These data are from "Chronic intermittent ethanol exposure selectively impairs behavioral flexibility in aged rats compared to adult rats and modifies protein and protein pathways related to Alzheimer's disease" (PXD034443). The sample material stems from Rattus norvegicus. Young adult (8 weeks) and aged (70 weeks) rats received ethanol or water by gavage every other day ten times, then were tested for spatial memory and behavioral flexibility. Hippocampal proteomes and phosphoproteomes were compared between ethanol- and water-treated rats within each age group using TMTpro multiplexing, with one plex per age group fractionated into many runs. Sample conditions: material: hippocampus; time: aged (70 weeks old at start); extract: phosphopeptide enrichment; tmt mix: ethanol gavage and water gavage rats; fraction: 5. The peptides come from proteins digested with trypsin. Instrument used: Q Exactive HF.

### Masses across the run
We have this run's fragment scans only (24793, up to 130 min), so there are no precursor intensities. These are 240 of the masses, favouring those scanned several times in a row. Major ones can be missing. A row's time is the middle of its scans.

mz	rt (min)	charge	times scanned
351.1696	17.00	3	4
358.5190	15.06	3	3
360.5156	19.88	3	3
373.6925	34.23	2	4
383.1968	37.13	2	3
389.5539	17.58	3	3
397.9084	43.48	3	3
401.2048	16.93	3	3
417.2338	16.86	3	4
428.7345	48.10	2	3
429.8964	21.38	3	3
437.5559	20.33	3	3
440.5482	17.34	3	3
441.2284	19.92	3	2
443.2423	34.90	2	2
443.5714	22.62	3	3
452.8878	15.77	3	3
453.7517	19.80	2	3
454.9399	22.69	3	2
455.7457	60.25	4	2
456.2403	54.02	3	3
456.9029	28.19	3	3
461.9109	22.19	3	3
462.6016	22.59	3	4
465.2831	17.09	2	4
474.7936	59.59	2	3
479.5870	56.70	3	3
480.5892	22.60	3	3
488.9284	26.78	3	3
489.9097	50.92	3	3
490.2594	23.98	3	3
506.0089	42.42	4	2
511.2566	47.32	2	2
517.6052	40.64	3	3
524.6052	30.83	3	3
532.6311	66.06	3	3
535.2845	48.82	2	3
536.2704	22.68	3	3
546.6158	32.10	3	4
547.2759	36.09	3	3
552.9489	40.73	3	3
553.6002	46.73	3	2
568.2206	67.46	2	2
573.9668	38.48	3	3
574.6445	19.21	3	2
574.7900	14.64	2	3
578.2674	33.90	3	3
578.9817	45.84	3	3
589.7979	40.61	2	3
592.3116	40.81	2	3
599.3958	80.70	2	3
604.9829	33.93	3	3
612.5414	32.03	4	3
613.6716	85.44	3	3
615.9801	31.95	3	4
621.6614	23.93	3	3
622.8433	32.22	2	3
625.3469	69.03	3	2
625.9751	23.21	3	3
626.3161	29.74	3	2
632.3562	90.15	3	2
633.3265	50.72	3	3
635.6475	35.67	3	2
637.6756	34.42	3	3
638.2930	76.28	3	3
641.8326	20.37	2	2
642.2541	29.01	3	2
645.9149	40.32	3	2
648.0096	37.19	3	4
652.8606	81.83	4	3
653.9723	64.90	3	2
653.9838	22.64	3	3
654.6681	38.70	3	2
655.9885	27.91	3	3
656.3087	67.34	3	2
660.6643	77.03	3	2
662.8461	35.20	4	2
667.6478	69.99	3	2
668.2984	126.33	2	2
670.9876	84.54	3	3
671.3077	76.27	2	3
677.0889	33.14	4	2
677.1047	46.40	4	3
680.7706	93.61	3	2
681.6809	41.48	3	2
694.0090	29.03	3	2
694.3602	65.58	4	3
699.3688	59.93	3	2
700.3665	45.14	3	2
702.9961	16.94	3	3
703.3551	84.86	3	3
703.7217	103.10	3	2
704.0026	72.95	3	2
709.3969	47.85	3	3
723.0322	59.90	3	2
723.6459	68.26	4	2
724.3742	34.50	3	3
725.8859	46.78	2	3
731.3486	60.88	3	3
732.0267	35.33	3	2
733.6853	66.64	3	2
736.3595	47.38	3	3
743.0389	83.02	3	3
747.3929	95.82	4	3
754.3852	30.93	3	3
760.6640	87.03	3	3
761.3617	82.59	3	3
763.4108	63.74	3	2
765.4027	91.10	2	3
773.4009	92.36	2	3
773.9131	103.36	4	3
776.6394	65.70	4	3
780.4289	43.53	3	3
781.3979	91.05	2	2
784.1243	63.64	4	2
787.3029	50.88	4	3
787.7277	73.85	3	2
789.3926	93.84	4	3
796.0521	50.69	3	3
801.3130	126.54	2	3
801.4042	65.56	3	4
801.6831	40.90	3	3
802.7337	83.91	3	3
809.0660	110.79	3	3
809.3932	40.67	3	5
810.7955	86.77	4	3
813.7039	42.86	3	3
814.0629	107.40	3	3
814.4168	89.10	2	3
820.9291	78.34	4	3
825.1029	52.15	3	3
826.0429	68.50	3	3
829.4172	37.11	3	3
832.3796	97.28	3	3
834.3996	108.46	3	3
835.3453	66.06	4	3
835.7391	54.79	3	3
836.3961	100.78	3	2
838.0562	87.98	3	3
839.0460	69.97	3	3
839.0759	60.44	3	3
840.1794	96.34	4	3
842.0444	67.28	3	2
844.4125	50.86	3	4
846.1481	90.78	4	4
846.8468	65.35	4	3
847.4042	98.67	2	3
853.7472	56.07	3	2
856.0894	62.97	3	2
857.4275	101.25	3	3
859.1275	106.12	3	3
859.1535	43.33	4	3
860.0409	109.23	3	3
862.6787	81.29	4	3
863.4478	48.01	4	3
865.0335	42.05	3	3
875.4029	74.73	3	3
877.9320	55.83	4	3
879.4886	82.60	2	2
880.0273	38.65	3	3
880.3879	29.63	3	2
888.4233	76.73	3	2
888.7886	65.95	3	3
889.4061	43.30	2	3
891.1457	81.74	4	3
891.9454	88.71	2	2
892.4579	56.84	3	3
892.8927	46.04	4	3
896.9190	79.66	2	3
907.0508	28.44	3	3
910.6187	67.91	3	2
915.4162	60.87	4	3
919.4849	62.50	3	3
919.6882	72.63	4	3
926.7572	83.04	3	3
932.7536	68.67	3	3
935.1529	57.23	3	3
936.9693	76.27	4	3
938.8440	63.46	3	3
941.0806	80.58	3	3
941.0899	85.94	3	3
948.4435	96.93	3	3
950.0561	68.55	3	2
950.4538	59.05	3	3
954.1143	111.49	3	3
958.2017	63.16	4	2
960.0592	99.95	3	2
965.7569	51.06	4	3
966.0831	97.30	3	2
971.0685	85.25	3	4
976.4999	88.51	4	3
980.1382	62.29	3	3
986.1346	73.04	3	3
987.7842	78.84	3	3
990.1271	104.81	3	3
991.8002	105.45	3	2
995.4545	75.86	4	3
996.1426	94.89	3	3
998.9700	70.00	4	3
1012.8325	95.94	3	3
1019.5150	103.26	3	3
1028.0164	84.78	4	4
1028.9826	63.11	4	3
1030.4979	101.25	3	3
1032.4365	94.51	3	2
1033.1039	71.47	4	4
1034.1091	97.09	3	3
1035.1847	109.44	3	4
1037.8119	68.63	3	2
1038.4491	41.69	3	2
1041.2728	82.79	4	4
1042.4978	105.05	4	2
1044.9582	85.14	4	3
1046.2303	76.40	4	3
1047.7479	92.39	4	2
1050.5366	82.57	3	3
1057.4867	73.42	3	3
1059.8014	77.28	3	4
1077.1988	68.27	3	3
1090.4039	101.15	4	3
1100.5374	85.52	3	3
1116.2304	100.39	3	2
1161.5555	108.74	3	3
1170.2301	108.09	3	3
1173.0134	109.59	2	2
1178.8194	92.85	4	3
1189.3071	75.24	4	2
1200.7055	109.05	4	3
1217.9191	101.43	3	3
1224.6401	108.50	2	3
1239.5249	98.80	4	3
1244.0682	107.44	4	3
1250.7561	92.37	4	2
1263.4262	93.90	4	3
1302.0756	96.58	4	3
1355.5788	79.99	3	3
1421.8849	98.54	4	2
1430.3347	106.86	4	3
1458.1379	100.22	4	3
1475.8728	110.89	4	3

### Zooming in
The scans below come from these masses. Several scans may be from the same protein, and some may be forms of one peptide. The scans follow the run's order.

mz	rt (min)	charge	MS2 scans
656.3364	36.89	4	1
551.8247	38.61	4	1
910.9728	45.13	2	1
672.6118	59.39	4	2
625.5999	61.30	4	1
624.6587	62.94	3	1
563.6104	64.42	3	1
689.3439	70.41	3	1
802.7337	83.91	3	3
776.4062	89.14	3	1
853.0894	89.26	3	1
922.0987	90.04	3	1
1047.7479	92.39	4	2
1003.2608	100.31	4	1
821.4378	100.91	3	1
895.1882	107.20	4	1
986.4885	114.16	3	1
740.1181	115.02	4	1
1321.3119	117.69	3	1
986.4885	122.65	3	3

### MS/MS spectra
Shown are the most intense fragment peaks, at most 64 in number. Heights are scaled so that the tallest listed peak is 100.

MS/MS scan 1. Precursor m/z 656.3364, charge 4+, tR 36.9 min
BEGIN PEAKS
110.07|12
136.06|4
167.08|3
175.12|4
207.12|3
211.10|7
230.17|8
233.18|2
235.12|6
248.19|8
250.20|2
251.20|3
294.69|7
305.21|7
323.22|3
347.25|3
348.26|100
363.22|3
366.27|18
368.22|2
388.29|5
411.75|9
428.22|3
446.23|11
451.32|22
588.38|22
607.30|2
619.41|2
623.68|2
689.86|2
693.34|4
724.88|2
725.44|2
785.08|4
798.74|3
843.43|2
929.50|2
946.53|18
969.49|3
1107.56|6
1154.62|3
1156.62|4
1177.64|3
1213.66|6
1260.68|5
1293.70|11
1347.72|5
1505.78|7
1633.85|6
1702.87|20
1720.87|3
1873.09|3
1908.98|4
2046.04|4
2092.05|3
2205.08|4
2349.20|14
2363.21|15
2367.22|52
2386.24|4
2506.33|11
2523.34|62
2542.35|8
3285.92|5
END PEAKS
Assignments:
m/z 451.32: y1
m/z 588.38: y2
m/z 294.69: y2++
m/z 725.44: y3
m/z 363.22: y3++
m/z 411.75: y4++
m/z 946.53: b6
m/z 1260.68: b9
m/z 1347.72: b10
m/z 724.88: b11++
m/z 1505.78: b12
m/z 1633.85: b13
m/z 1177.64: y8-H3PO4
m/z 689.86: y10-H3PO4++
m/z 929.50: b6-NH3
m/z 1702.87: b14-H3PO4
m/z 428.22: internal-RPSS
m/z 110.07: imm(H)
m/z 305.21: intact tag
Putative peptide: (tmtpro)-VRPSSDLSNSTGQS(ph)PHHK(tmtpro)
Probability correct: 0.99

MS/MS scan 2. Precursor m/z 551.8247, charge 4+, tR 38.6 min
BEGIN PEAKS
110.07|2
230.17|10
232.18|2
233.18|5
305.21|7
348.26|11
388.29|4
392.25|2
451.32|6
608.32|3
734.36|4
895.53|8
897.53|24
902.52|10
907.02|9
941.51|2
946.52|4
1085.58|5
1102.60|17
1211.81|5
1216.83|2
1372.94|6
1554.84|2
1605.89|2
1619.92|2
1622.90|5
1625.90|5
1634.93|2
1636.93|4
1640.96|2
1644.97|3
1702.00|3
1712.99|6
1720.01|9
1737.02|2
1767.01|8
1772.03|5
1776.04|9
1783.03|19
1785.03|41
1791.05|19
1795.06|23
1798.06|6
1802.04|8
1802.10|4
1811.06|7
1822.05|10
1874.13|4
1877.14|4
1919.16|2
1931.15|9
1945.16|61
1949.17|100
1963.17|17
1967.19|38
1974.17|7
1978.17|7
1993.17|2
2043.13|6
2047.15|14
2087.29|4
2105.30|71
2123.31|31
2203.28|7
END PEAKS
Assignments:
m/z 451.32: y1
m/z 1372.94: y4
m/z 907.02: y8++
m/z 392.25: b1
m/z 608.32: b3
m/z 734.36: b5-H3PO4
m/z 305.21: intact tag
Putative peptide: (tmtpro)-SSEGS(ph)GK(tmtpro)K(tmtpro)K(tmtpro)
Probability correct: 0.85
Also possible: (tmtpro)-SS(ph)EGSGK(tmtpro)K(tmtpro)K(tmtpro) 0.05

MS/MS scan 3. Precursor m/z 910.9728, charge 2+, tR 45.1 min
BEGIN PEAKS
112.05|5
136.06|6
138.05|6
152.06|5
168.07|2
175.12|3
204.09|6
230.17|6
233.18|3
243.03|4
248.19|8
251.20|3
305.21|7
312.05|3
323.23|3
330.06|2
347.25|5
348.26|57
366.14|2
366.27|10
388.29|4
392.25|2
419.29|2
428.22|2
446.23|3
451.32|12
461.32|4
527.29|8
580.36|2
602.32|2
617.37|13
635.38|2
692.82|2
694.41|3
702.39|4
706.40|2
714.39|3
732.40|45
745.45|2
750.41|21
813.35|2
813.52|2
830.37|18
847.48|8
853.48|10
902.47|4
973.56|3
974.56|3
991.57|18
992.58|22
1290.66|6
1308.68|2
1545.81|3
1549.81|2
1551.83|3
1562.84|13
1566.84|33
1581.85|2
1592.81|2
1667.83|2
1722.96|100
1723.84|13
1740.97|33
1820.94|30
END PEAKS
Assignments:
m/z 451.32: y1
m/z 580.36: y2
m/z 694.41: y3
m/z 991.57: y6
m/z 461.32: b1
m/z 830.37: b4
m/z 973.56: y6-H2O
m/z 974.56: y6-NH3
m/z 617.37: b3-H3PO4
m/z 732.40: b4-H3PO4
m/z 813.35: b4-NH3
m/z 1820.94: parent
m/z 305.21: intact tag
m/z 992.58: y6 iso1
Putative peptide: (tmtpro)-RSS(ph)DPSLNEK(tmtpro)
Probability correct: 0.70
Also possible: (tmtpro)-RS(ph)SDPSLNEK(tmtpro) 0.25

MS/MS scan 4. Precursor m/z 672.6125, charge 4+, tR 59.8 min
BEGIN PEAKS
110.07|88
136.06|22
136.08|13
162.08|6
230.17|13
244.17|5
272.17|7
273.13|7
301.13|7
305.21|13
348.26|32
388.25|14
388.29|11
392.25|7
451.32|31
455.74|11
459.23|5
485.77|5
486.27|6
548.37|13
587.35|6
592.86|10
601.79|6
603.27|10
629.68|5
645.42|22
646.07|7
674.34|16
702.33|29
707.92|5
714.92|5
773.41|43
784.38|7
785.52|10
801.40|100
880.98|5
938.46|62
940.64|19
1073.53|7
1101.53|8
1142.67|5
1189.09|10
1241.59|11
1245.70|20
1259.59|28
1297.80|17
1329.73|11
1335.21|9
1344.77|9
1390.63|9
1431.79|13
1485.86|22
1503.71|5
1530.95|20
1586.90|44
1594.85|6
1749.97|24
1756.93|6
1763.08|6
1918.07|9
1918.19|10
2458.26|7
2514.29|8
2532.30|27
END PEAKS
Assignments:
m/z 451.32: y1
m/z 940.64: y3
m/z 592.86: y5++
m/z 1297.80: y6
m/z 714.92: y7++
m/z 1485.86: y8
m/z 1586.90: y9
m/z 1749.97: y10
m/z 629.68: y11+++
m/z 603.27: b5
m/z 702.33: b6
m/z 801.40: b7
m/z 938.46: b8
m/z 1101.53: b9
m/z 601.79: b10++
m/z 1259.59: b11
m/z 1390.63: b12
m/z 1503.71: b13
m/z 2514.29: y17-NH3
m/z 784.38: b7-NH3
m/z 1241.59: b11-H2O
m/z 674.34: a6
m/z 773.41: a7
m/z 1073.53: a9
m/z 273.13: internal-HY-CO
m/z 301.13: internal-HY
m/z 110.07: imm(H)
m/z 136.08: imm(Y)
m/z 305.21: intact tag
Putative peptide: RGQTC(cam)VVHYTGMLEDGK(tmtpro)K(tmtpro)
Probability correct: 0.99

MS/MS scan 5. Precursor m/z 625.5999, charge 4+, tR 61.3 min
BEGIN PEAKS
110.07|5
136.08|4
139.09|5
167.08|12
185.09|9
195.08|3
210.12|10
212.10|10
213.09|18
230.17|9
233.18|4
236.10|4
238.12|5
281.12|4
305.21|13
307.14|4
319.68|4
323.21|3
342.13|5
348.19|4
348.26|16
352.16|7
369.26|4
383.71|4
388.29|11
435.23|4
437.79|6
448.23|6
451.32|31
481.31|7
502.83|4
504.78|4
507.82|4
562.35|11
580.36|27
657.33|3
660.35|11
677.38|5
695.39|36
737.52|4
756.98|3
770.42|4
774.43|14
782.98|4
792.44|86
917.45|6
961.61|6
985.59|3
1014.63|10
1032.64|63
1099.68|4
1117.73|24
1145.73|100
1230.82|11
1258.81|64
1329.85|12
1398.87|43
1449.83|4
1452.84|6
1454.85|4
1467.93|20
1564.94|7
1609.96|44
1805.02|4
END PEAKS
Assignments:
m/z 451.32: y1
m/z 580.36: y2
m/z 695.39: y3
m/z 792.44: y4
m/z 737.52: b1
m/z 369.26: b1++
m/z 437.79: b2++
m/z 961.61: b3
m/z 481.31: b3++
m/z 1032.64: b4
m/z 1145.73: b5
m/z 1258.81: b6
m/z 1329.85: b7
m/z 562.35: y2-H2O
m/z 677.38: y3-H2O
m/z 774.43: y4-H2O
m/z 1014.63: b4-H2O
m/z 507.82: b4-H2O++
m/z 1398.87: b8-H3PO4
m/z 1609.96: b10-H3PO4
m/z 1117.73: a5
m/z 1230.82: a6
m/z 185.09: internal-PD-CO
m/z 212.10: internal-PN
m/z 213.09: internal-PD
m/z 342.13: internal-PDE
m/z 110.07: imm(H)
m/z 305.21: intact tag
Putative peptide: (tmtpro)-K(tmtpro)HSAILAS(ph)PNPDEK(tmtpro)
Probability correct: 0.99

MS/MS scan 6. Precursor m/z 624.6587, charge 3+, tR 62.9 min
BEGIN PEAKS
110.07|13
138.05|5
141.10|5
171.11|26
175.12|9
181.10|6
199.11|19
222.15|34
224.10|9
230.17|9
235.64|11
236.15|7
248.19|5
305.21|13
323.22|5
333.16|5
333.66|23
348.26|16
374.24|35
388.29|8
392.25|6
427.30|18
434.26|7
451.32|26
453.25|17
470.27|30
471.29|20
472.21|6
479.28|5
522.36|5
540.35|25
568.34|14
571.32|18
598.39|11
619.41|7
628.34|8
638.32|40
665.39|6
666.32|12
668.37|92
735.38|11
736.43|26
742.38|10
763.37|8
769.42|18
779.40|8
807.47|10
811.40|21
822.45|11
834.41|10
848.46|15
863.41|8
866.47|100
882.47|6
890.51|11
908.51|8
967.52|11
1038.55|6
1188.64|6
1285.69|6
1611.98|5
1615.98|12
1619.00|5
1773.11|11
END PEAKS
Assignments:
m/z 175.12: y1
m/z 470.27: y4
m/z 235.64: y4++
m/z 571.32: y5
m/z 668.37: y6
m/z 769.42: y7
m/z 866.47: y8
m/z 967.52: y9
m/z 1038.55: y10
m/z 472.21: b1
m/z 666.32: b3
m/z 763.37: b4
m/z 834.41: b5
m/z 453.25: y4-NH3
m/z 848.46: y8-H2O
m/z 1188.64: y12-H2O
m/z 1285.69: y13-H2O
m/z 471.29: b2-H3PO4
m/z 568.34: b3-H3PO4
m/z 665.39: b4-H3PO4
m/z 736.43: b5-H3PO4
m/z 807.47: b6-H3PO4
m/z 908.51: b7-H3PO4
m/z 638.32: a3
m/z 735.38: a4
m/z 171.11: internal-TP-CO
m/z 181.10: internal-TP-H2O
m/z 199.11: internal-TP
m/z 305.21: intact tag
Putative peptide: (tmtpro)-S(ph)PPPAATPTPTPPTR
Probability correct: 0.99

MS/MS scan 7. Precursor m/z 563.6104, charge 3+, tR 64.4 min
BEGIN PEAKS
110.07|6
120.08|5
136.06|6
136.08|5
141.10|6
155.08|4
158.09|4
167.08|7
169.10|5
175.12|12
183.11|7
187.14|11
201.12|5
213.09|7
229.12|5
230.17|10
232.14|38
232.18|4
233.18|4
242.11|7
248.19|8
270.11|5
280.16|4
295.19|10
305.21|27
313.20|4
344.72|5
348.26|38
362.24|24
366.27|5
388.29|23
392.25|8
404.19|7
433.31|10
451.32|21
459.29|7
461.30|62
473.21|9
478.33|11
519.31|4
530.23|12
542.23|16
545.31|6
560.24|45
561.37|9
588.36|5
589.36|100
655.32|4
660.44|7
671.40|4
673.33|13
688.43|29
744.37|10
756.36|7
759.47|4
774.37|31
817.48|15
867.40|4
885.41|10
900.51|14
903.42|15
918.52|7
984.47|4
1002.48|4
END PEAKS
Assignments:
m/z 175.12: y1
m/z 232.14: y2
m/z 404.19: y4
m/z 362.24: b1
m/z 461.30: b2
m/z 589.36: b3
m/z 688.43: b4
m/z 817.48: b5
m/z 918.52: b6
m/z 158.09: y1-NH3
m/z 473.21: y5-H3PO4
m/z 560.24: y6-H3PO4
m/z 673.33: y7-H3PO4
m/z 774.37: y8-H3PO4
m/z 903.42: y9-H3PO4
m/z 1002.48: y10-H3PO4
m/z 671.40: b4-NH3
m/z 900.51: b6-H2O
m/z 433.31: a2
m/z 561.37: a3
m/z 660.44: a4
m/z 183.11: internal-IS-H2O
m/z 201.12: internal-IS
m/z 229.12: internal-VE
m/z 305.21: intact tag
Putative peptide: (tmtpro)-GVQVETISS(ph)GDGR
Probability correct: 0.85
Also possible: (tmtpro)-GVQVETIS(ph)SGDGR 0.10

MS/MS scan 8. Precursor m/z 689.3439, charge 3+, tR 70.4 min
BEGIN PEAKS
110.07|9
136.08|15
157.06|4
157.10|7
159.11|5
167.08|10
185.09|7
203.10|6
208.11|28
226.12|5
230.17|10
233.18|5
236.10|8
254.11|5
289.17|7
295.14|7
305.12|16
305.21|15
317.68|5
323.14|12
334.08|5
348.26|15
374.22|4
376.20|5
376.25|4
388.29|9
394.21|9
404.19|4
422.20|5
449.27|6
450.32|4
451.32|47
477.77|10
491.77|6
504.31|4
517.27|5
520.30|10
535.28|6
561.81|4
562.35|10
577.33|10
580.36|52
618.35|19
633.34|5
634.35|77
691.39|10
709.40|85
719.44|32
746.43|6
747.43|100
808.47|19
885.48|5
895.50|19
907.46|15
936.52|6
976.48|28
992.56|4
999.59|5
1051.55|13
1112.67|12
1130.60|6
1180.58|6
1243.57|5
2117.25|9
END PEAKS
Assignments:
m/z 451.32: y1
m/z 580.36: y2
m/z 709.40: y3
m/z 808.47: y4
m/z 895.50: y5
m/z 992.56: y6
m/z 449.27: b2
m/z 520.30: b3
m/z 577.33: b4
m/z 634.35: b5
m/z 747.43: b6
m/z 907.46: b7
m/z 562.35: y2-H2O
m/z 691.39: y3-H2O
m/z 976.48: b8-H3PO4
m/z 719.44: a6
m/z 157.10: internal-PS-CO
m/z 167.08: internal-PS-H2O
m/z 185.09: internal-PS
m/z 305.21: intact tag
Putative peptide: (tmtpro)-GSAGGLC(cam)S(ph)PSVEEK(tmtpro)
Probability correct: 0.99

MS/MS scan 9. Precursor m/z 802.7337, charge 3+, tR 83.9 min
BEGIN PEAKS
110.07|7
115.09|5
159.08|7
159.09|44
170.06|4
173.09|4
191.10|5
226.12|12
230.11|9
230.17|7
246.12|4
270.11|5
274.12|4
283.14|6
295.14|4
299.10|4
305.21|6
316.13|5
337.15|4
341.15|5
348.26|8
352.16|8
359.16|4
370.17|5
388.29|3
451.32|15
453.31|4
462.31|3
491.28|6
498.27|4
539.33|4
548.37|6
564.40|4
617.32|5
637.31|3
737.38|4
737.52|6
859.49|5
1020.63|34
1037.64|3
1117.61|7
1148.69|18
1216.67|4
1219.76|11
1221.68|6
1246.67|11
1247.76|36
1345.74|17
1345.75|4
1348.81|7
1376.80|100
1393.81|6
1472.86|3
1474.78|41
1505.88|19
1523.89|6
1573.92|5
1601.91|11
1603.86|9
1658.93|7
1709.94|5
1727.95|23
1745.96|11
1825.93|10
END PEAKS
Assignments:
m/z 191.10: y2
m/z 737.52: b1
m/z 462.31: b3++
m/z 173.09: y2-H2O
m/z 230.11: y3-H2O
m/z 359.16: y4-H2O
m/z 453.31: b3-H2O++
m/z 1020.63: b4-H2O
m/z 539.33: b5-H2O++
m/z 1148.69: b6-H2O
m/z 1247.76: b7-H2O
m/z 1376.80: b8-H2O
m/z 1601.91: b10-H2O
m/z 1658.93: b11-H2O
m/z 1745.96: b12-H3PO4
m/z 1825.93: b12-H2O
m/z 159.08: internal-GT
m/z 226.12: internal-PQ
m/z 283.14: internal-PQG
m/z 316.13: internal-WE
m/z 159.09: imm(W)
m/z 305.21: intact tag
Putative peptide: (tmtpro)-K(tmtpro)VSN(deam)GAVEPQGS(ph)WEGTA
Probability correct: 0.45
Also possible: (tmtpro)-K(tmtpro)VSNGAVEPQ(deam)GS(ph)WEGTA 0.20

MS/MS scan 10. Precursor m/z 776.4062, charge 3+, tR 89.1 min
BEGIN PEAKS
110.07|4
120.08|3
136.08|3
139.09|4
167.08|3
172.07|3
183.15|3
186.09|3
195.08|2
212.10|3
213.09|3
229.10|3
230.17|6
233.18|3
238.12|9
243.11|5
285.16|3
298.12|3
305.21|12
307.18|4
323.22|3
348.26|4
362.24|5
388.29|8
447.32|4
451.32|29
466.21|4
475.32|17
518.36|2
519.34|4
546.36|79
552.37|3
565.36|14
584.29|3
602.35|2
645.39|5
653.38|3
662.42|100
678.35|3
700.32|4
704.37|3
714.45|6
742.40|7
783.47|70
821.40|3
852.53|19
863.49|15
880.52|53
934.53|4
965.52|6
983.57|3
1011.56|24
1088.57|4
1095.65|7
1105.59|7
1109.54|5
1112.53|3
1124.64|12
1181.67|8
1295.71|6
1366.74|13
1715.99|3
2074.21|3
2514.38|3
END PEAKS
Assignments:
m/z 451.32: y1
m/z 565.36: y2
m/z 662.42: y3
m/z 863.49: y5
m/z 934.53: y6
m/z 1105.59: y8
m/z 362.24: b1
m/z 475.32: b2
m/z 546.36: b3
m/z 714.45: b5
m/z 1109.54: b8
m/z 645.39: y3-NH3
m/z 1088.57: y8-NH3
m/z 783.47: b6-H3PO4
m/z 880.52: b7-H3PO4
m/z 1011.56: b8-H3PO4
m/z 1124.64: b9-H3PO4
m/z 1181.67: b10-H3PO4
m/z 1295.71: b11-H3PO4
m/z 1366.74: b12-H3PO4
m/z 447.32: a2
m/z 518.36: a3
m/z 172.07: internal-GN
m/z 186.09: internal-NA
m/z 212.10: internal-NP
m/z 229.10: internal-PM
m/z 243.11: internal-GNA
m/z 285.16: internal-LGN
m/z 584.29: internal-PMLGNA
m/z 305.21: intact tag
Putative peptide: (tmtpro)-GIAPAS(ph)PMLGNASNPNK(tmtpro)
Probability correct: 0.99

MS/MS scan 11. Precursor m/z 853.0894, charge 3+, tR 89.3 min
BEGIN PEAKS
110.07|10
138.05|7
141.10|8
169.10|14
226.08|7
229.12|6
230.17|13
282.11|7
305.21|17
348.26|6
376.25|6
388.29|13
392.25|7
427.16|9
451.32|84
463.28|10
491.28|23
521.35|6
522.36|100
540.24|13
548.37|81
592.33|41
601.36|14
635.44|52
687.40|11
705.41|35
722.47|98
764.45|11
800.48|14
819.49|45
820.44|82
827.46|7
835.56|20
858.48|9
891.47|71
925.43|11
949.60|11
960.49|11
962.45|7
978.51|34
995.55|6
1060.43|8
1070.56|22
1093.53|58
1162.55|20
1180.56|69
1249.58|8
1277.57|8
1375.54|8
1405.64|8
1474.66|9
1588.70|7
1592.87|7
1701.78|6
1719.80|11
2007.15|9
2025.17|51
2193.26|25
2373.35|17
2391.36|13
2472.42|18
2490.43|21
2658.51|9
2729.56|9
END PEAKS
Assignments:
m/z 451.32: y1
m/z 522.36: y2
m/z 635.44: y3
m/z 722.47: y4
m/z 835.56: y5
m/z 949.60: y6
m/z 392.25: b1
m/z 463.28: b2
m/z 592.33: b3
m/z 705.41: b4
m/z 820.44: b5
m/z 891.47: b6
m/z 978.51: b7
m/z 1093.53: b8
m/z 1180.56: b9
m/z 1719.80: y14-H2O
m/z 687.40: b4-H2O
m/z 960.49: b7-H2O
m/z 1162.55: b9-H2O
m/z 1249.58: b10-H2O
m/z 229.12: internal-LD
m/z 305.21: intact tag
Putative peptide: (tmtpro)-SAELDASDSSSS(ph)SNLSLAK(tmtpro)
Probability correct: 0.30
Also possible: (tmtpro)-SAELDASDSSS(ph)SSNLSLAK(tmtpro) 0.30; (tmtpro)-SAELDASDSSSSS(ph)NLSLAK(tmtpro) 0.25; (tmtpro)-SAELDASDSS(ph)SSSNLSLAK(tmtpro) 0.05

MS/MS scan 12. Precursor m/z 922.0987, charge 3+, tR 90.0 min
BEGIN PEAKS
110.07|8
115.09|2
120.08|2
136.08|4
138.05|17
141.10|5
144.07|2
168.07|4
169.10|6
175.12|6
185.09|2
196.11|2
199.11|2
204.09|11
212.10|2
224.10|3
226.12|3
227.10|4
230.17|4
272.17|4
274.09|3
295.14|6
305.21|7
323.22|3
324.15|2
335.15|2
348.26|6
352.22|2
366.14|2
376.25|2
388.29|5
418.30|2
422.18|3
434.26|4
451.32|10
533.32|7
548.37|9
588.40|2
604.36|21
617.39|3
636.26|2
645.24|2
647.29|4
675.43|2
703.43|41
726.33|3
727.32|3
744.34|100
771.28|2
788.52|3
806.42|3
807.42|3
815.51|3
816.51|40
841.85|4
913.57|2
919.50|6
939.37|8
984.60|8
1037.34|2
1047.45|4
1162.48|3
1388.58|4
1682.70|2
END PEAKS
Assignments:
m/z 175.12: y1
m/z 335.15: y2
m/z 422.18: y3
m/z 647.29: y5
m/z 324.15: y5++
m/z 744.34: y6
m/z 1047.45: y9
m/z 1162.48: y10
m/z 1388.58: y12
m/z 434.26: b1
m/z 533.32: b2
m/z 604.36: b3
m/z 703.43: b4
m/z 816.51: b5
m/z 913.57: b6
m/z 984.60: b7
m/z 726.33: y6-H2O
m/z 727.32: y6-NH3
m/z 1682.70: y16-H3PO4
m/z 841.85: y16-H3PO4++
m/z 675.43: a4
m/z 788.52: a5
m/z 141.10: internal-PA-CO
m/z 169.10: internal-PA
m/z 199.11: internal-PE-CO
m/z 226.12: internal-PQ
m/z 227.10: internal-PE
m/z 645.24: internal-PEDTSD
m/z 305.21: intact tag
Putative peptide: (tmtpro)-EVAVLPAPAGS(ph)PEDTSDPPQSC(cam)R
Probability correct: 0.99

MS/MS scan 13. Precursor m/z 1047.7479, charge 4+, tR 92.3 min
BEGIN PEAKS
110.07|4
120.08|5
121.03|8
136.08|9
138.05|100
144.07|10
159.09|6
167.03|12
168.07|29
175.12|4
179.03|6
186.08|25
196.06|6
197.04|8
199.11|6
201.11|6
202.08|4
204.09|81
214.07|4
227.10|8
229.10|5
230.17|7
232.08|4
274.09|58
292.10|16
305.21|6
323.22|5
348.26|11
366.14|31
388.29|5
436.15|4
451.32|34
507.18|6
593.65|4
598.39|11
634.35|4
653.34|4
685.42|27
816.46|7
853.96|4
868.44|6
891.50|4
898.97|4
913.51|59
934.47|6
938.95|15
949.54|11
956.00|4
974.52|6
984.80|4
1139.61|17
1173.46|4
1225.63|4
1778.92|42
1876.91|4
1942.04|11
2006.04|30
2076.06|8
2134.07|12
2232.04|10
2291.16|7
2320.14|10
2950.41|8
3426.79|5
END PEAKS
Assignments:
m/z 451.32: y1
m/z 598.39: y2
m/z 685.42: y3
m/z 816.46: y4
m/z 913.51: y5
m/z 1139.61: y7
m/z 653.34: b6++
m/z 1876.91: b11
m/z 938.95: b11++
m/z 2232.04: b14
m/z 1778.92: b11-H3PO4
m/z 2134.07: b14-H3PO4
m/z 2320.14: b15-H3PO4
m/z 120.08: imm(F)
m/z 159.09: imm(W)
m/z 305.21: intact tag
Putative peptide: (tmtpro)-QK(tmtpro)GS(ph)TDRDNADPEEWVNSESDPEPMSFK(tmtpro)
Probability correct: 0.65
Also possible: (tmtpro)-QK(tmtpro)GST(ph)DRDNADPEEWVNSESDPEPMSFK(tmtpro) 0.25

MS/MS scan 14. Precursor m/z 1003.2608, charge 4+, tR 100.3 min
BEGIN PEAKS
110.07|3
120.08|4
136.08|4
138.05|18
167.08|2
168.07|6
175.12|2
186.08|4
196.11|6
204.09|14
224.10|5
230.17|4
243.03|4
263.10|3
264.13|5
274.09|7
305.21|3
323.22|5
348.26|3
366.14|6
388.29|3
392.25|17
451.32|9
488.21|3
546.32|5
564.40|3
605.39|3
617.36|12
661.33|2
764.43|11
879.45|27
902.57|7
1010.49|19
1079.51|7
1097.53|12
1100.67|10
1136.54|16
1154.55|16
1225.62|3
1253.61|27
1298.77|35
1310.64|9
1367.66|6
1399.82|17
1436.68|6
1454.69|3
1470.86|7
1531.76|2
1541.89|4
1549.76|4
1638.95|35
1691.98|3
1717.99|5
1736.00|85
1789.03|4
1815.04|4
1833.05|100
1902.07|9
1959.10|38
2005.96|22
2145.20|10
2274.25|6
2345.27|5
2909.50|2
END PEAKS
Assignments:
m/z 451.32: y1
m/z 902.57: y5
m/z 1100.67: y7
m/z 1298.77: y9
m/z 1399.82: y10
m/z 1470.86: y11
m/z 1541.89: y12
m/z 1638.95: y13
m/z 1736.00: y14
m/z 1833.05: y15
m/z 392.25: b1
m/z 546.32: b3
m/z 617.36: b4
m/z 764.43: b5
m/z 879.45: b6
m/z 1010.49: b7
m/z 1097.53: b8
m/z 1154.55: b9
m/z 1253.61: b10
m/z 1310.64: b11
m/z 1367.66: b12
m/z 1454.69: b13
m/z 1717.99: y14-H2O
m/z 1815.04: y15-H2O
m/z 1902.07: y16-H3PO4
m/z 1959.10: y17-H3PO4
m/z 2145.20: y19-H3PO4
m/z 2274.25: y20-H3PO4
m/z 2345.27: y21-H3PO4
m/z 1079.51: b8-H2O
m/z 1136.54: b9-H2O
m/z 1436.68: b13-H2O
m/z 1549.76: b14-H2O
m/z 1225.62: a10
m/z 263.10: internal-FD
m/z 488.21: internal-PGAFD
m/z 120.08: imm(F)
m/z 305.21: intact tag
Putative peptide: (tmtpro)-SPGAFDMSGVGGSLAESVGS(ph)PPPAATPTPTPPTRK(tmtpro)
Probability correct: 0.98

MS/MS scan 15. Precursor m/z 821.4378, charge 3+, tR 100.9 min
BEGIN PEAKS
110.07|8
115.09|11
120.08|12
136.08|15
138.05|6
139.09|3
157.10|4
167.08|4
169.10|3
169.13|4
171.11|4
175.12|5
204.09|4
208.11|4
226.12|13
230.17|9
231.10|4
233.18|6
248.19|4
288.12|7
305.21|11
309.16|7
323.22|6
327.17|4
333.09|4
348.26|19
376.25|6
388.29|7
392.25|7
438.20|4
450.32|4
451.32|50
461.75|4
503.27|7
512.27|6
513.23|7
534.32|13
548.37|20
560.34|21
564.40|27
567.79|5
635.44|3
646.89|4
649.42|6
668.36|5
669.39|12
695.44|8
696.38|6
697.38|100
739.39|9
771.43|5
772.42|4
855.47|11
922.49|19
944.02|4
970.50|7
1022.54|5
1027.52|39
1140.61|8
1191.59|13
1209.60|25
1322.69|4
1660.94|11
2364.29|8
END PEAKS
Assignments:
m/z 451.32: y1
m/z 564.40: y2
m/z 695.44: y3
m/z 855.47: y4
m/z 970.50: y5
m/z 1027.52: y6
m/z 1140.61: y7
m/z 376.25: b1
m/z 534.32: b3
m/z 697.38: b4
m/z 922.49: b6
m/z 1209.60: b9
m/z 1322.69: b10
m/z 1191.59: b9-H2O
m/z 348.26: a1
m/z 669.39: a4
m/z 171.11: internal-GL
m/z 226.12: internal-PQ
m/z 231.10: internal-TE
m/z 288.12: internal-TEG
m/z 309.16: internal-PQT-H2O
m/z 327.17: internal-PQT
m/z 333.09: internal-GDC(cam)
m/z 513.23: internal-PQTEG
m/z 136.08: imm(Y)
m/z 305.21: intact tag
Putative peptide: (tmtpro)-ATGYPQTEGLLGDC(cam)MLK(tmtpro)
Probability correct: 0.99

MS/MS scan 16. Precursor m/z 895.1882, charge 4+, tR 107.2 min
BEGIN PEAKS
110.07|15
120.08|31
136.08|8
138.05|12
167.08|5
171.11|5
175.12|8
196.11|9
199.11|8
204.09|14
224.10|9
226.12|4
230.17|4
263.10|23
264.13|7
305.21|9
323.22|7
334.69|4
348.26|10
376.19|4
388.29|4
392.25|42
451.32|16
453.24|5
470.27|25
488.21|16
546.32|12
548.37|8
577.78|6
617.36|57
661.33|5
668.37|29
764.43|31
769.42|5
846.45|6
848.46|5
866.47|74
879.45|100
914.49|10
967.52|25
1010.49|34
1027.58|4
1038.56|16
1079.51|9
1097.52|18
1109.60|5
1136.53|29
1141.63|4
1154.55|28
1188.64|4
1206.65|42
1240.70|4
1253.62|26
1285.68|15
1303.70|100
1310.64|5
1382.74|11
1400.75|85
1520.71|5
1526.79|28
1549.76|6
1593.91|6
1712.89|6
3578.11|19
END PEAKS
Compared with scan 14, this peptide measures about 432.29 Da lighter. Recurring here: scan 14's b4, b5, b6, b7, b8, b9, b10 and b11. Shifted by that mass: scan 14's y5 to 470.27 (y4 here), y7 to 668.37 (y6 here), y9 to 866.47 (y8 here), y10 to 967.52 (y9 here), y11 to 1038.56 (y10 here).
Assignments:
m/z 175.12: y1
m/z 470.27: y4
m/z 668.37: y6
m/z 334.69: y6++
m/z 769.42: y7
m/z 866.47: y8
m/z 967.52: y9
m/z 1038.56: y10
m/z 1109.60: y11
m/z 1206.65: y12
m/z 1303.70: y13
m/z 1400.75: y14
m/z 392.25: b1
m/z 546.32: b3
m/z 617.36: b4
m/z 764.43: b5
m/z 879.45: b6
m/z 1010.49: b7
m/z 1097.52: b8
m/z 1154.55: b9
m/z 1253.62: b10
m/z 1310.64: b11
m/z 453.24: y4-NH3
m/z 848.46: y8-H2O
m/z 1188.64: y12-H2O
m/z 1285.68: y13-H2O
m/z 1382.74: y14-H2O
m/z 1526.79: y16-H3PO4
m/z 1712.89: y18-H3PO4
m/z 1079.51: b8-H2O
m/z 1136.53: b9-H2O
m/z 1549.76: b14-H2O
m/z 171.11: internal-TP-CO
m/z 199.11: internal-TP
m/z 226.12: internal-PGA
m/z 263.10: internal-FD
m/z 488.21: internal-PGAFD
m/z 120.08: imm(F)
m/z 305.21: intact tag
Putative peptide: (tmtpro)-SPGAFDMSGVGGSLAESVGS(ph)PPPAATPTPTPPTR
Probability correct: 0.70
Also possible: (tmtpro)-SPGAFDMSGVGGSLAES(ph)VGSPPPAATPTPTPPTR 0.15; (tmtpro)-SPGAFDMSGVGGS(ph)LAESVGSPPPAATPTPTPPTR 0.15

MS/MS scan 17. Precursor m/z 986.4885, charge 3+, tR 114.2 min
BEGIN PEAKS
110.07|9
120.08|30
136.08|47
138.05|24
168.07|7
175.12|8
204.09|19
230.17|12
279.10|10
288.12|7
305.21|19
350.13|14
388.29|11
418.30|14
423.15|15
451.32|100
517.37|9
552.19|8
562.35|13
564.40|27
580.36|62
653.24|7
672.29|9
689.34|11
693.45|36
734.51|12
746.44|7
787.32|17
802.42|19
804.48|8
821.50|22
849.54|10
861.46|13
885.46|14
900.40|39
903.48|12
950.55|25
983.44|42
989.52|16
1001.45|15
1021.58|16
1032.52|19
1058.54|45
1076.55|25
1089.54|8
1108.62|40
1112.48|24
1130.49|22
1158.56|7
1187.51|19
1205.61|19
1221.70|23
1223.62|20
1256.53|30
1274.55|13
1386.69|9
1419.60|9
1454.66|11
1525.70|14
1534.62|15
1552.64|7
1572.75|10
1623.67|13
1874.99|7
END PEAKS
Assignments:
m/z 451.32: y1
m/z 580.36: y2
m/z 693.45: y3
m/z 821.50: y4
m/z 950.55: y5
m/z 1021.58: y6
m/z 1108.62: y7
m/z 1221.70: y8
m/z 672.29: b3
m/z 787.32: b4
m/z 900.40: b5
m/z 1001.45: b6
m/z 1130.49: b7
m/z 1187.51: b8
m/z 1274.55: b9
m/z 1552.64: b11
m/z 1623.67: b12
m/z 562.35: y2-H2O
m/z 804.48: y4-NH3
m/z 689.34: b4-H3PO4
m/z 802.42: b5-H3PO4
m/z 903.48: b6-H3PO4
m/z 983.44: b6-H2O
m/z 1032.52: b7-H3PO4
m/z 1112.48: b7-H2O
m/z 1089.54: b8-H3PO4
m/z 1256.53: b9-H2O
m/z 1419.60: b10-H2O
m/z 1454.66: b11-H3PO4
m/z 1534.62: b11-H2O
m/z 1525.70: b12-H3PO4
m/z 279.10: internal-YD
m/z 288.12: internal-TEG
m/z 350.13: internal-YDA
m/z 423.15: internal-GSYD
m/z 136.08: imm(Y)
m/z 305.21: intact tag
Putative peptide: (tmtpro)-S(ph)AEDLTEGSYDAILSAEQLEK(tmtpro)
Probability correct: 0.99

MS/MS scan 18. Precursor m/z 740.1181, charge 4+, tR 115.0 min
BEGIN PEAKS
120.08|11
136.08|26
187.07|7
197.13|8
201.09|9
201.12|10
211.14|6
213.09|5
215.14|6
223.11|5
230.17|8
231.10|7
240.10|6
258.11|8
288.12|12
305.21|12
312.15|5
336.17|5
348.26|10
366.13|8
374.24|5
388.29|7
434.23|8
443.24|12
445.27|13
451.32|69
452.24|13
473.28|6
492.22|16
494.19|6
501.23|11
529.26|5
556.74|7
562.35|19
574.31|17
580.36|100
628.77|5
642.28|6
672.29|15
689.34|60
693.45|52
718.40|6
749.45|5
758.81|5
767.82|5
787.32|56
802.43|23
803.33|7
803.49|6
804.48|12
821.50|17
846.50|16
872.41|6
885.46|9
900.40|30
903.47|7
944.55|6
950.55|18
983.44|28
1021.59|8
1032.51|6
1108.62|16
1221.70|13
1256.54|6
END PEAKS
Same neutral mass as scan 17, in a different charge state. Recurring here: that scan's y1, y2, y3, y4, y5, y6, y7 and y8.
Assignments:
m/z 451.32: y1
m/z 580.36: y2
m/z 693.45: y3
m/z 821.50: y4
m/z 950.55: y5
m/z 1021.59: y6
m/z 1108.62: y7
m/z 1221.70: y8
m/z 672.29: b3
m/z 787.32: b4
m/z 900.40: b5
m/z 562.35: y2-H2O
m/z 803.49: y4-H2O
m/z 804.48: y4-NH3
m/z 445.27: b2-H3PO4
m/z 574.31: b3-H3PO4
m/z 689.34: b4-H3PO4
m/z 802.43: b5-H3PO4
m/z 903.47: b6-H3PO4
m/z 983.44: b6-H2O
m/z 1032.51: b7-H3PO4
m/z 1256.54: b9-H2O
m/z 872.41: a5
m/z 187.07: internal-EG
m/z 197.13: internal-LT-H2O
m/z 201.09: internal-AE
m/z 201.12: internal-LS
m/z 213.09: internal-TE-H2O
m/z 215.14: internal-LT
m/z 231.10: internal-TE
m/z 240.10: internal-EQ-H2O
m/z 258.11: internal-EQ
m/z 288.12: internal-TEG
m/z 366.13: internal-SYD
m/z 136.08: imm(Y)
m/z 305.21: intact tag
Putative peptide: (tmtpro)-S(ph)AEDLTEGSYDAILSAEQLEK(tmtpro)
Probability correct: 0.99

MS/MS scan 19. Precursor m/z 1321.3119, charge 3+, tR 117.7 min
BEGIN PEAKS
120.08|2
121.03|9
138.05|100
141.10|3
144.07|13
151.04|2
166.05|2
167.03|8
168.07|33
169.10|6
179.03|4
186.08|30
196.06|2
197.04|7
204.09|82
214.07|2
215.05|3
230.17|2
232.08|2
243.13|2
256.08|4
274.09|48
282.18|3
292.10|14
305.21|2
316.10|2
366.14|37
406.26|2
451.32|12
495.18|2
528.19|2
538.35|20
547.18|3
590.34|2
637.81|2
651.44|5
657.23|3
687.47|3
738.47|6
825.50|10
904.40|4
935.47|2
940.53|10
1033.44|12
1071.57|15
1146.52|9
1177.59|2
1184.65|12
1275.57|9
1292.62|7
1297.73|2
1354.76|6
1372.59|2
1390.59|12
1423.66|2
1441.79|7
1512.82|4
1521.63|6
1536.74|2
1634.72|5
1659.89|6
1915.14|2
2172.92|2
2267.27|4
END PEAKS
Assignments:
m/z 451.32: y1
m/z 538.35: y2
m/z 651.44: y3
m/z 738.47: y4
m/z 825.50: y5
m/z 940.53: y6
m/z 1071.57: y7
m/z 1184.65: y8
m/z 1297.73: y9
m/z 1354.76: y10
m/z 1441.79: y11
m/z 1512.82: y12
m/z 1659.89: y13
m/z 406.26: b1
m/z 904.40: b5
m/z 1033.44: b6
m/z 1146.52: b7
m/z 1275.57: b8
m/z 1390.59: b9
m/z 1521.63: b10
m/z 1634.72: b11
m/z 590.34: b3-H2O
m/z 935.47: b6-H3PO4
m/z 1177.59: b8-H3PO4
m/z 1292.62: b9-H3PO4
m/z 1372.59: b9-H2O
m/z 1423.66: b10-H3PO4
m/z 1536.74: b11-H3PO4
m/z 2172.92: b17-NH3
m/z 282.18: internal-PAI
m/z 120.08: imm(F)
m/z 305.21: intact tag
Putative peptide: (tmtpro)-TTTS(ph)EELEDMLESGNPAIFASGIIMDSSISK(tmtpro)
Probability correct: 0.40
Also possible: (tmtpro)-TT(ph)TSEELEDMLESGNPAIFASGIIMDSSISK(tmtpro) 0.30; (tmtpro)-TTT(ph)SEELEDMLESGNPAIFASGIIMDSSISK(tmtpro) 0.30

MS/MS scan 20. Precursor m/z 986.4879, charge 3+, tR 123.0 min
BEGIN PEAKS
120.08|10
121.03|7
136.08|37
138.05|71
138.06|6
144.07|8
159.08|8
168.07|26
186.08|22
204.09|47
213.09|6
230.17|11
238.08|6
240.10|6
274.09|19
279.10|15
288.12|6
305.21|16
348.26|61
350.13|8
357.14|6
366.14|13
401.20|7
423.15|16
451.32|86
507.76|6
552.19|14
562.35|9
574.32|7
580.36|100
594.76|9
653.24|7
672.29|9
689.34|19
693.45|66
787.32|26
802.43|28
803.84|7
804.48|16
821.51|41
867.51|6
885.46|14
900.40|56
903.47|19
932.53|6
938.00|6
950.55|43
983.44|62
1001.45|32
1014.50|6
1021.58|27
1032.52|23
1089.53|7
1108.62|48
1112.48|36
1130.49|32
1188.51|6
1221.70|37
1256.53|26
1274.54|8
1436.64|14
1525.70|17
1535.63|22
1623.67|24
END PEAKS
Same neutral mass as scan 18, in a different charge state, but 8 min later. Recurring here: that scan's y1, y2, y3, y4, y5, y6, y7 and y8.
Assignments:
m/z 451.32: y1
m/z 580.36: y2
m/z 693.45: y3
m/z 821.51: y4
m/z 950.55: y5
m/z 1021.58: y6
m/z 1108.62: y7
m/z 1221.70: y8
m/z 672.29: b3
m/z 787.32: b4
m/z 900.40: b5
m/z 1001.45: b6
m/z 1130.49: b7
m/z 1274.54: b9
m/z 1623.67: b12
m/z 562.35: y2-H2O
m/z 804.48: y4-NH3
m/z 932.53: y5-H2O
m/z 574.32: b3-H3PO4
m/z 689.34: b4-H3PO4
m/z 802.43: b5-H3PO4
m/z 903.47: b6-H3PO4
m/z 983.44: b6-H2O
m/z 1032.52: b7-H3PO4
m/z 1112.48: b7-H2O
m/z 1089.53: b8-H3PO4
m/z 1256.53: b9-H2O
m/z 1525.70: b12-H3PO4
m/z 159.08: internal-SA
m/z 279.10: internal-YD
m/z 288.12: internal-TEG
m/z 350.13: internal-YDA
m/z 401.20: internal-LTEG
m/z 423.15: internal-GSYD
m/z 136.08: imm(Y)
m/z 305.21: intact tag
Putative peptide: (tmtpro)-S(ph)AEDLTEGSYDAILSAEQLEK(tmtpro)
Probability correct: 0.99

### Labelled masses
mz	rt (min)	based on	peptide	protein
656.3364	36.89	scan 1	(tmtpro)-VRPSSDLSNSTGQS(ph)PHHK(tmtpro)	Mark3
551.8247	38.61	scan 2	(tmtpro)-SSEGS(ph)GK(tmtpro)K(tmtpro)K(tmtpro) (site uncertain)	Plcb1
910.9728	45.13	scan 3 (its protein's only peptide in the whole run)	(tmtpro)-RSS(ph)DPSLNEK(tmtpro) (site uncertain)	Mtmr3 (rests on one peptide)
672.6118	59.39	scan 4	RGQTC(cam)VVHYTGMLEDGK(tmtpro)K(tmtpro)	Fkbp1a
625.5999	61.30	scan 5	(tmtpro)-K(tmtpro)HSAILAS(ph)PNPDEK(tmtpro)	Stx1a
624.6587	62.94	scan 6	(tmtpro)-S(ph)PPPAATPTPTPPTR	Epn1
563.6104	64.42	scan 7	(tmtpro)-GVQVETISS(ph)GDGR (site uncertain)	Fkbp1a
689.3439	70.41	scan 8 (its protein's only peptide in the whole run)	(tmtpro)-GSAGGLC(cam)S(ph)PSVEEK(tmtpro)	Bri3bp (rests on one peptide)
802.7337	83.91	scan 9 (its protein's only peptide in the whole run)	(tmtpro)-K(tmtpro)VSN(deam)GAVEPQGS(ph)WEGTA (only a guess)	Gpr107, if the peptide is right (rests on one peptide)
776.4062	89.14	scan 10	(tmtpro)-GIAPAS(ph)PMLGNASNPNK(tmtpro)	Mark3
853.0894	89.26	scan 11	(tmtpro)-SAELDASDSSSS(ph)SNLSLAK(tmtpro) (site uncertain)	Mark3
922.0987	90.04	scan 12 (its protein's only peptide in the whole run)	(tmtpro)-EVAVLPAPAGS(ph)PEDTSDPPQSC(cam)R	Zfhx2 (rests on one peptide)
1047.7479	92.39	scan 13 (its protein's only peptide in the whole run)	(tmtpro)-QK(tmtpro)GS(ph)TDRDNADPEEWVNSESDPEPMSFK(tmtpro) (site uncertain)	Zc3h12b (rests on one peptide)
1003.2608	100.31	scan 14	(tmtpro)-SPGAFDMSGVGGSLAESVGS(ph)PPPAATPTPTPPTRK(tmtpro)	Epn1
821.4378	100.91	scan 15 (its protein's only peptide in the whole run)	(tmtpro)-ATGYPQTEGLLGDC(cam)MLK(tmtpro)	Sh3gl3 (rests on one peptide)
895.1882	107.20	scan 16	(tmtpro)-SPGAFDMSGVGGSLAESVGS(ph)PPPAATPTPTPPTR (site uncertain)	Epn1
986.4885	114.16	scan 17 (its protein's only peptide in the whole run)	(tmtpro)-S(ph)AEDLTEGSYDAILSAEQLEK(tmtpro)	Armc10 (rests on one peptide)
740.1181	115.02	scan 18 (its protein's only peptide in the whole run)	(tmtpro)-S(ph)AEDLTEGSYDAILSAEQLEK(tmtpro)	Armc10 (rests on one peptide)
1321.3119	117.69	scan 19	(tmtpro)-TTTS(ph)EELEDMLESGNPAIFASGIIMDSSISK(tmtpro) (site uncertain)	Stx1a
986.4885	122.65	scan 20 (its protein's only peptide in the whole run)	(tmtpro)-S(ph)AEDLTEGSYDAILSAEQLEK(tmtpro)	Armc10 (rests on one peptide)

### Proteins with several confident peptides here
- Scans 1, 10 and 11: 3 peptides of MAP/microtubule affinity-regulating kinase 3 (Mark3, Q8VHF0). These scans cover residues 368-404 and 464-480 of its 797 residues.
- Scans 4 and 7: 2 peptides of Peptidyl-prolyl cis-trans isomerase FKBP1A (Fkbp1a, Q62658). These scans cover residues 2-14 and 19-36 of its 108 residues.
- Scans 5 and 19: 2 peptides of Syntaxin-1A (Stx1a, P32851). These scans cover residues 57-70 and 159-189 of its 288 residues.
- Scans 6, 14 and 16: 3 peptides of Epsin-1 (Epn1, O88339). These scans cover residues 434-468 of its 575 residues.